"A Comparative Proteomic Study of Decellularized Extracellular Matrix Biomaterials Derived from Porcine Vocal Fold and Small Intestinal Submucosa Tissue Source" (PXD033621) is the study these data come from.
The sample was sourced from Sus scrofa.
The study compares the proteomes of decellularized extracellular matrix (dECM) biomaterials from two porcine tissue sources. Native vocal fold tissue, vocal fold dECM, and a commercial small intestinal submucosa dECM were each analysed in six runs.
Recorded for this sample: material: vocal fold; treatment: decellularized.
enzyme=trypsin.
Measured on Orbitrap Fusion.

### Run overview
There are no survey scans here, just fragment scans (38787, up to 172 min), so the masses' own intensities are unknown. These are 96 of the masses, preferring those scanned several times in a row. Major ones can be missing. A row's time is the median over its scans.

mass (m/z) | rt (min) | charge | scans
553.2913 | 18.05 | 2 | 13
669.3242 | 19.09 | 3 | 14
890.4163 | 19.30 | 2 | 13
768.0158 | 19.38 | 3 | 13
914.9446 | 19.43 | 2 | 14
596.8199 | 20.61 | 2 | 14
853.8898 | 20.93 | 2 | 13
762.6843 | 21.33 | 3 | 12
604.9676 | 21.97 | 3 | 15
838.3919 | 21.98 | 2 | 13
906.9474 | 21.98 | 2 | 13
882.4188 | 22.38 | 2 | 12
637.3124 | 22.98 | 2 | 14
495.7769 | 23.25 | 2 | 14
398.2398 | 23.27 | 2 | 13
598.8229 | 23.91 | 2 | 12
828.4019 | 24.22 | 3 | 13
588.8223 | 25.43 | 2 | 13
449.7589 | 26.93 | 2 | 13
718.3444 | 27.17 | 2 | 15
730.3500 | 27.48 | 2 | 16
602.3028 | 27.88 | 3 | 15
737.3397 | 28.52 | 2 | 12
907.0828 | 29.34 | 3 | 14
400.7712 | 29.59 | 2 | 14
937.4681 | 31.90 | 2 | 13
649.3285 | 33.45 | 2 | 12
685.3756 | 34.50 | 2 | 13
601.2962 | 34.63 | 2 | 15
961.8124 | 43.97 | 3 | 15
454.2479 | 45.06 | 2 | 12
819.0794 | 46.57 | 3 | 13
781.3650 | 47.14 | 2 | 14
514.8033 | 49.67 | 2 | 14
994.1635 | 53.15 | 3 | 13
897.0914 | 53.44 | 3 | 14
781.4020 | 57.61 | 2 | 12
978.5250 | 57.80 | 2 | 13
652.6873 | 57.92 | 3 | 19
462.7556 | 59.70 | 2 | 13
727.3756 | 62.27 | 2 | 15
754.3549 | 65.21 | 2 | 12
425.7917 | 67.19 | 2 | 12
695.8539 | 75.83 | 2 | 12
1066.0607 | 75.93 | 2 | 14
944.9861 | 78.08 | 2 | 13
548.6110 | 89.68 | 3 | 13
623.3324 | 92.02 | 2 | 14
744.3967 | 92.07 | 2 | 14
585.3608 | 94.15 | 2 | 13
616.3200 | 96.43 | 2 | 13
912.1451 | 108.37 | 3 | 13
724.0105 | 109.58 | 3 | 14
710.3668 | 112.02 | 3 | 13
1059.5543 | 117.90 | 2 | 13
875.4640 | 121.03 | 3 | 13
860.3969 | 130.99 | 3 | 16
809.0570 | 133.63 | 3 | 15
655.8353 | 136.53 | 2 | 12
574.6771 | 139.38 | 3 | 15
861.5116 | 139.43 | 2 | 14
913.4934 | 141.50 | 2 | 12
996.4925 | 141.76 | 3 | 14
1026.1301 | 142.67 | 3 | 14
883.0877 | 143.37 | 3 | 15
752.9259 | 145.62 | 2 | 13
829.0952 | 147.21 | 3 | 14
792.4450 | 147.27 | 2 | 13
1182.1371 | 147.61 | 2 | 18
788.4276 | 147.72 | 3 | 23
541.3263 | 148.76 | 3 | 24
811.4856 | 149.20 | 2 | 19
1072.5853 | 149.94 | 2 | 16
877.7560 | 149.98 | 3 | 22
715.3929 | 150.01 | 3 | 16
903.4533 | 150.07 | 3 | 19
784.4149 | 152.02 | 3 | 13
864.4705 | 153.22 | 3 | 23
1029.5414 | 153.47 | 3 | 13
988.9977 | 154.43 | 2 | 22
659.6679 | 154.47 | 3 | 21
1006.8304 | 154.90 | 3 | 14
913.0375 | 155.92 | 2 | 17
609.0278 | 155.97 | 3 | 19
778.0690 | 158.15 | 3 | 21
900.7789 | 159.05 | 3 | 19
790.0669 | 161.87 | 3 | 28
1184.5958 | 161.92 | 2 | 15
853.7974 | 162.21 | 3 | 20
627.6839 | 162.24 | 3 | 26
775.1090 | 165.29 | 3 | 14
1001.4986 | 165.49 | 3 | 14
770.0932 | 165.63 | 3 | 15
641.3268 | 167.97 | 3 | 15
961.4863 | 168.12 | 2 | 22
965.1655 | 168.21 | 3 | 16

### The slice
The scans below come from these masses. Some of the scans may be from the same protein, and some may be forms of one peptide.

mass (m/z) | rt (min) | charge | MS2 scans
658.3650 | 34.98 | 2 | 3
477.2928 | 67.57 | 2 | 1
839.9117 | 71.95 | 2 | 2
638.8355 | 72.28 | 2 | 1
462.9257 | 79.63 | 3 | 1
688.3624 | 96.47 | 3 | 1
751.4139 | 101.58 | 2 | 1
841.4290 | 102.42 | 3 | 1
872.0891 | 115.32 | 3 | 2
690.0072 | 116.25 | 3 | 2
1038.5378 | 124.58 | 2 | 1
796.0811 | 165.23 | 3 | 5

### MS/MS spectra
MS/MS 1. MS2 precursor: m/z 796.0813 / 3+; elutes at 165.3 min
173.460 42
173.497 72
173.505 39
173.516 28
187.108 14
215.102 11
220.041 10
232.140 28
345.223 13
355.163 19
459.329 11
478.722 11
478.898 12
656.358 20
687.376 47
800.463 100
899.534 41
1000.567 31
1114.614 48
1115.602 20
Hits:
  VDASVALVC[+58.0055]DLQNTVINDLIGR (confidence 90%)
Fragment ions: a2 at 187.108, b2 at 215.102, y2 at 232.140, y3 at 345.223, b4-H2O at 355.163, b7 at 656.358, y6 at 687.376, y7 at 800.463, y8 at 899.534, y9 at 1000.567, y10 at 1114.614

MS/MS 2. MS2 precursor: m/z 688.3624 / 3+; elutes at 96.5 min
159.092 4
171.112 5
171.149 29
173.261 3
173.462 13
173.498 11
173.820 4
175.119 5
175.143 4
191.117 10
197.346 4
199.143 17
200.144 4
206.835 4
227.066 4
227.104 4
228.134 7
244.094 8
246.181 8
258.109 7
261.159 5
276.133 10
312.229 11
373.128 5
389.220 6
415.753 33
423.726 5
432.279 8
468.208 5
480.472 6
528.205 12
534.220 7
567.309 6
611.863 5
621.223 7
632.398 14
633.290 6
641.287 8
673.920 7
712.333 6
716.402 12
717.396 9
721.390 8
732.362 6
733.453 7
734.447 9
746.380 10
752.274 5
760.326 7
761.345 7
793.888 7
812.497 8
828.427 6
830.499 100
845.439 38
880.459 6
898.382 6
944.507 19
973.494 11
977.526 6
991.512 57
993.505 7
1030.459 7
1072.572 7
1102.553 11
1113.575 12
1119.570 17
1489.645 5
Hits:
  VVIFQEEVQC[+58.0055]PTSLSVVK (confidence 99%)
Fragment ions: a2 at 171.149, b2 at 199.143, int. VQ at 228.134, y2 at 246.181, int. QE at 258.109, int. IF at 261.159, int. FQ at 276.133, b3 at 312.229, int. IFQ at 389.220, y8++ at 415.753, y4 at 432.279, int. FQEE at 534.220, y6 at 632.398, b6 at 716.402, y7 at 733.453, y14-H2O++ at 793.888, y8-H2O at 812.497, y8 at 830.499, b7 at 845.439, b8 at 944.507, y9-H2O at 973.494, y9 at 991.512, b9 at 1072.572, y10-NH3 at 1102.553, y10 at 1119.570

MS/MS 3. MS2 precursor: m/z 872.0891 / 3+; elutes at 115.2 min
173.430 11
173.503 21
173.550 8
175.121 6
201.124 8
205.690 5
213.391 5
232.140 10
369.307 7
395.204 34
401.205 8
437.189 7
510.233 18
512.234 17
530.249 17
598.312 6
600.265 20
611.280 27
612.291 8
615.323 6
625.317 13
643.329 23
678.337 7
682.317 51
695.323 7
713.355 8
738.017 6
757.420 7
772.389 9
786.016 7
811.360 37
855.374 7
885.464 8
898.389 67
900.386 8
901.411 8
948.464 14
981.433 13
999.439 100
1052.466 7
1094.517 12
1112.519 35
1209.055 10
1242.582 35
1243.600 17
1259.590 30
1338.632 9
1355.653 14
Hits:
  LSEAEILENQDLFLTSEATDYGR (confidence 99%)
Fragment ions: y1 at 175.121, b2 at 201.124, y2 at 232.140, y3 at 395.204, b4 at 401.205, y4 at 510.233, b5-H2O at 512.234, b5 at 530.249, y5 at 611.280, b6-H2O at 625.317, b6 at 643.329, y12-NH3++ at 678.337, y6 at 682.317, y7 at 811.360, b8 at 885.464, y8 at 898.389, y9-H2O at 981.433, y9 at 999.439, y10-H2O at 1094.517, y10 at 1112.519, b11 at 1242.582, y11 at 1259.590, b12-NH3 at 1338.632, b12 at 1355.653

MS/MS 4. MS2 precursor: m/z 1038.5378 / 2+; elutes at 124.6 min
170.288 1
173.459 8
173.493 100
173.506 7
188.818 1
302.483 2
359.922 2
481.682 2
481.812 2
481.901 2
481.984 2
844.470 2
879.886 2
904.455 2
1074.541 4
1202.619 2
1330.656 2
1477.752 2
Hits:
  SVIEGLFQQGLMGIETEPK (confidence 90%)
Fragment ions: y8 at 904.455, y10 at 1074.541, y11 at 1202.619, y12 at 1330.656, y13 at 1477.752

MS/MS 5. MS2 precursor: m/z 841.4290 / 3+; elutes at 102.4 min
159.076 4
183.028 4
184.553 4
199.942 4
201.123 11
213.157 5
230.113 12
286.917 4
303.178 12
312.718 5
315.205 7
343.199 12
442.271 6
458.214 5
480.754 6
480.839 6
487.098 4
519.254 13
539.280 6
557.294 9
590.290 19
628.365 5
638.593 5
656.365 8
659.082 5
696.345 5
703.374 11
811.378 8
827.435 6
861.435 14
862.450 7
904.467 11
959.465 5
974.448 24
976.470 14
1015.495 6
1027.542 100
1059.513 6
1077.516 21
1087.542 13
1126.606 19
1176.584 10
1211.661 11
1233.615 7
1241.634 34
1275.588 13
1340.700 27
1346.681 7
Hits:
  LSSFLEQVQGSGLVTDGTLATDQR (confidence 99%)
Fragment ions: b2 at 201.123, y2 at 303.178, int. GTLA at 343.199, y4 at 519.254, y5 at 590.290, y6 at 703.374, y8 at 861.435, b8 at 904.467, y9 at 976.470, b9-NH3 at 1015.495, y10-H2O at 1059.513, y10 at 1077.516, b11 at 1176.584, b12 at 1233.615, b13 at 1346.681

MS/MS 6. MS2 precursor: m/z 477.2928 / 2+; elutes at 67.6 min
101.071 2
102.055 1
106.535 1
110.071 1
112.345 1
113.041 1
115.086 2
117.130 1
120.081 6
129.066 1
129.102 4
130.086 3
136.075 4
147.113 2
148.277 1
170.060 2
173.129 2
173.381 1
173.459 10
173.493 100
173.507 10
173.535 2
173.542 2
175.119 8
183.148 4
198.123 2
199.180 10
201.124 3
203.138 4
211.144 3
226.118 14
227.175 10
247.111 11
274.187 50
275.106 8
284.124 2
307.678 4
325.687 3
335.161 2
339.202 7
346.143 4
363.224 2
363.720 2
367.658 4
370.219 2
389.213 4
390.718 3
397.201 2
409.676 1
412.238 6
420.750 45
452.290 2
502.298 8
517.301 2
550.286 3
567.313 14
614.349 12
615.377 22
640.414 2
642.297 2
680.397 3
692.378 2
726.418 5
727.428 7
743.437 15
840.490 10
Hits:
  IPQLLDVR (confidence 99%)
Fragment ions: imm. Q at 101.071, y1 at 175.119, a2 at 183.148, b2 at 211.144, y2 at 274.187, b3 at 339.202, y3 at 389.213, y7-NH3++ at 412.238, y7++ at 420.750, b4 at 452.290, y4 at 502.298, int. PQLLD at 567.313, y5 at 615.377, b6 at 680.397, y6-NH3 at 726.418, y6 at 743.437, y7 at 840.490

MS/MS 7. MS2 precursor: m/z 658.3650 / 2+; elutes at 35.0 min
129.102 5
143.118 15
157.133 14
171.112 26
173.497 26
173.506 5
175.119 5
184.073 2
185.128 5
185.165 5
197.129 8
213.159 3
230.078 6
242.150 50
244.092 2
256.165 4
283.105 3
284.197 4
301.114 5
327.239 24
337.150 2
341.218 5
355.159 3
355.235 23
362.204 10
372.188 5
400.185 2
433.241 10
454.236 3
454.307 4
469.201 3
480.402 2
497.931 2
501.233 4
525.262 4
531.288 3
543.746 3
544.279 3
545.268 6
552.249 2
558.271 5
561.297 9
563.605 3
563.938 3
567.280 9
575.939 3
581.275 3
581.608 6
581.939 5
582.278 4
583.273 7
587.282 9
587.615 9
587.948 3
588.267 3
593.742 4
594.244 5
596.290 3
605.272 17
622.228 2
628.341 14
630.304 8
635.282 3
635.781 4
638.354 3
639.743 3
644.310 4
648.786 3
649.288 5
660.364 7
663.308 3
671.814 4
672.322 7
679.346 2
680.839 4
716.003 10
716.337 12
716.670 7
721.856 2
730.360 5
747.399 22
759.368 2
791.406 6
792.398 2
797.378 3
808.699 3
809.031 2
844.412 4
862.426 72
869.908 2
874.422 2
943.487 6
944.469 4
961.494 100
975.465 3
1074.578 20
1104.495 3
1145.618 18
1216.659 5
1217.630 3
Hits:
  VAAIVDSVQASQK (confidence 99%)
Fragment ions: y1-H2O at 129.102, a2 at 143.118, int. AI-CO at 157.133, b2 at 171.112, int. AI at 185.128, int. IV-CO at 185.165, int. IV at 213.159, b3 at 242.150, int. AAI at 256.165, int. AIV at 284.197, a4 at 327.239, b4 at 355.235, y3 at 362.204, y4 at 433.241, b5 at 454.307, y5 at 561.297, b7-H2O at 638.354, y6 at 660.364, y7 at 747.399, y8-H2O at 844.412, y8 at 862.426, y9-H2O at 943.487, y9-NH3 at 944.469, y9 at 961.494, y10 at 1074.578, y11 at 1145.618, y12 at 1216.659

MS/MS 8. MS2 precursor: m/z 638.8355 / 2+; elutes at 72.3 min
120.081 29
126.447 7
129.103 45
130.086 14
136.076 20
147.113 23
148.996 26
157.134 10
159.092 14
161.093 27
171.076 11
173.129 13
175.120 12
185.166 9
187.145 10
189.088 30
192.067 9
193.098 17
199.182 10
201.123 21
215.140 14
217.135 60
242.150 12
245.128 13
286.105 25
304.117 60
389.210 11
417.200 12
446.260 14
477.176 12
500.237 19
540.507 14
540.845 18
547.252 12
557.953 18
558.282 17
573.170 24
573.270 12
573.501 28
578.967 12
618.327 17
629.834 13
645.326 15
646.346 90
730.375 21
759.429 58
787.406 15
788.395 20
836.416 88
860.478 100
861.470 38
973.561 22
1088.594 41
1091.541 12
Hits:
  TSDLTLGDIVDK (confidence 99%)
Fragment ions: y1-H2O at 129.103, y1-NH3 at 130.086, y1 at 147.113, a2 at 161.093, b2-H2O at 171.076, int. LT-CO at 187.145, b2 at 189.088, int. LT at 215.140, b3-H2O at 286.105, b3 at 304.117, b4 at 417.200, b5-H2O at 500.237, precursor-H2O++ at 629.834, y6 at 646.346, y7 at 759.429, y8 at 860.478, y9 at 973.561, y10 at 1088.594

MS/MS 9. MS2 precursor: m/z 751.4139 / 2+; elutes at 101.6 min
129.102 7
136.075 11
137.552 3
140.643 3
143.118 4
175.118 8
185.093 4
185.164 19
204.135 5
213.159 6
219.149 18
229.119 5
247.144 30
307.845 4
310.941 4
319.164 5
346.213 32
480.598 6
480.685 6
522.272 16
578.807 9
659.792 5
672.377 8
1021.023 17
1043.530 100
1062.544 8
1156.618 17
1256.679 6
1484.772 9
Hits:
  VFVLPC[+58.0055]IQQIQR (confidence 90%)
Fragment ions: y1 at 175.118, int. VL-CO at 185.164, int. VL at 213.159, a2 at 219.149, b2 at 247.144, b3 at 346.213, y8++ at 522.272, y9++ at 578.807, y5 at 672.377, y8 at 1043.530, y9 at 1156.618

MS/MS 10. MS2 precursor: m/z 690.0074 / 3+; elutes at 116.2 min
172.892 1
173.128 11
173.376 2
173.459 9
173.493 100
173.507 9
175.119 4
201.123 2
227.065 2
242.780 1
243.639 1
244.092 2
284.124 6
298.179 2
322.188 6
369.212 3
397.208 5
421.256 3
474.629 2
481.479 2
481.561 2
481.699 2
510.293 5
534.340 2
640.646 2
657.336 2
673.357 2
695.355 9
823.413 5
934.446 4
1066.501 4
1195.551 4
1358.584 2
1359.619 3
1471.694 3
Hits:
  SLPADILYEDQQC[+58.0055]LVFR (confidence 99%)
Fragment ions: a2 at 173.128, y1 at 175.119, b2 at 201.123, int. PAD at 284.124, b3 at 298.179, y2 at 322.188, b4 at 369.212, int. LPAD at 397.208, y3 at 421.256, int. PADIL at 510.293, y4 at 534.340, int. PADILY at 673.357, y5 at 695.355, y6 at 823.413, y15++ at 934.446, y8 at 1066.501, y9 at 1195.551, y11 at 1471.694

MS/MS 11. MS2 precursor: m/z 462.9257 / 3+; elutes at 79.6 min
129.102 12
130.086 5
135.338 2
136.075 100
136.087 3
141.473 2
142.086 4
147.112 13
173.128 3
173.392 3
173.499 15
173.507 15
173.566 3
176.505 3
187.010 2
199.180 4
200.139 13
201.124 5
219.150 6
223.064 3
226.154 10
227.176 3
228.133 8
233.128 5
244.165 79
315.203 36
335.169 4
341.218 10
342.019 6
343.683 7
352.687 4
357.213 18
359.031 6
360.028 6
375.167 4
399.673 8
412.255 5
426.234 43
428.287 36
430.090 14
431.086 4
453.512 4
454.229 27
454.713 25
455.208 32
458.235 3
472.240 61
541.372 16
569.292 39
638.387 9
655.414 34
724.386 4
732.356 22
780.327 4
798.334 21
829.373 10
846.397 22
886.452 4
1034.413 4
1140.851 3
Hits:
  K[+58.0055]GLDPYNILAPK (confidence 65%)
Fragment ions: y1-H2O at 129.102, y1-NH3 at 130.086, imm. Y at 136.075, y1 at 147.112, int. IL-CO at 199.180, int. NI-CO at 200.139, y2-H2O at 226.154, int. IL at 227.176, int. NI at 228.133, y2 at 244.165, y3 at 315.203, int. NIL at 341.218, b3 at 357.213, int. PYN at 375.167, int. NILA at 412.255, y4 at 428.287, b4-H2O at 454.229, b4 at 472.240, y5 at 541.372, b5 at 569.292, y6-NH3 at 638.387, y6 at 655.414, b6 at 732.356, b7-NH3 at 829.373, b7 at 846.397

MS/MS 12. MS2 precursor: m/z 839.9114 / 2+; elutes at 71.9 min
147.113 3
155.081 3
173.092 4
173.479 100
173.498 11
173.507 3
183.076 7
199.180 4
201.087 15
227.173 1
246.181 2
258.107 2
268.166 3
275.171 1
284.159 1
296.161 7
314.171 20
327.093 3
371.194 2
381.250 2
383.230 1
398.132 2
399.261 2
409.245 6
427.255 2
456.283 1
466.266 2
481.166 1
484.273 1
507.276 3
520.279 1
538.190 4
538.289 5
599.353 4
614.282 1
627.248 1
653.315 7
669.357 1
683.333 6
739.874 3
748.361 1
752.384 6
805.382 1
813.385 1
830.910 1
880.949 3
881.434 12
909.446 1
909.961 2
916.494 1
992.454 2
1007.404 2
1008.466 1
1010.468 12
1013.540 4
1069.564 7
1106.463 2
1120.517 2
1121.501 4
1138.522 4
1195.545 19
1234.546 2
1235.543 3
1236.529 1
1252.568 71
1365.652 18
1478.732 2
Hits:
  EALLGGQEEVDEYVK (confidence 99%)
Fragment ions: y1 at 147.113, a2 at 173.092, b2-H2O at 183.076, b2 at 201.087, y2 at 246.181, int. QE at 258.107, b3-H2O at 296.161, b3 at 314.171, a4 at 399.261, y3 at 409.245, b4 at 427.255, a5 at 456.283, b5-H2O at 466.266, b5 at 484.273, y4-H2O at 520.279, y4 at 538.289, y5 at 653.315, b7 at 669.357, y12++ at 683.333, y13++ at 739.874, y6 at 752.384, precursor-H2O++ at 830.910, y7 at 881.434, y8-H2O at 992.454, y8 at 1010.468, y9-H2O at 1120.517, y9-NH3 at 1121.501, y9 at 1138.522, y10 at 1195.545, y11-NH3 at 1235.543, y11 at 1252.568, y12 at 1365.652, y13 at 1478.732

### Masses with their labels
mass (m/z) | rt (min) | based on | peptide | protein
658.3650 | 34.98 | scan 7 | VAAIVDSVQASQK | Muscle-restricted coiled-coil protein (A0A8D0MW64)
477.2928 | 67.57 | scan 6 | IPQLLDVR | Neutral cholesterol ester hydrolase 1 (A0A8D1XYH7)
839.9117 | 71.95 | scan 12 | EALLGGQEEVDEYVK | RCN2
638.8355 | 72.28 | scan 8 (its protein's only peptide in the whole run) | TSDLTLGDIVDK | EHHADH (rests on one peptide)
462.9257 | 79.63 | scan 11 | K[+58.0055]GLDPYNILAPK (uncertain) | COX5B, if the peptide is right
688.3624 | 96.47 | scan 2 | VVIFQEEVQC[+58.0055]PTSLSVVK | Muscle-restricted coiled-coil protein (A0A8D0MW64)
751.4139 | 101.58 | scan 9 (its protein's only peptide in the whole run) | VFVLPC[+58.0055]IQQIQR | FLOT1 (rests on one peptide)
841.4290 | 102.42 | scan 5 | LSSFLEQVQGSGLVTDGTLATDQR | D2HGDH
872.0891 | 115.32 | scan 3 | LSEAEILENQDLFLTSEATDYGR | RCN2
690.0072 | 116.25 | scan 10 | SLPADILYEDQQC[+58.0055]LVFR | HINT2
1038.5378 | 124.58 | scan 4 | SVIEGLFQQGLMGIETEPK | ACADSB
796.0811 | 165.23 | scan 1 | VDASVALVC[+58.0055]DLQNTVINDLIGR | ACADSB

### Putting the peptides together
- Scans 1 and 4: 2 peptides of Short/branched chain specific acyl-CoA dehydrogenase, mitochondrial (ACADSB, A0A4X1SF08). These scans cover residues 132-150 and 171-192 of its 472 residues.
- Scans 2 and 7: 2 peptides of Muscle-restricted coiled-coil protein (A0A8D0MW64). These scans cover residues 40-52 and 132-149 of its 363 residues.
- Scans 3 and 12: 2 peptides of Reticulocalbin-2 (RCN2, A0A4X1TWE4). These scans cover residues 42-56 and 283-305 of its 317 residues.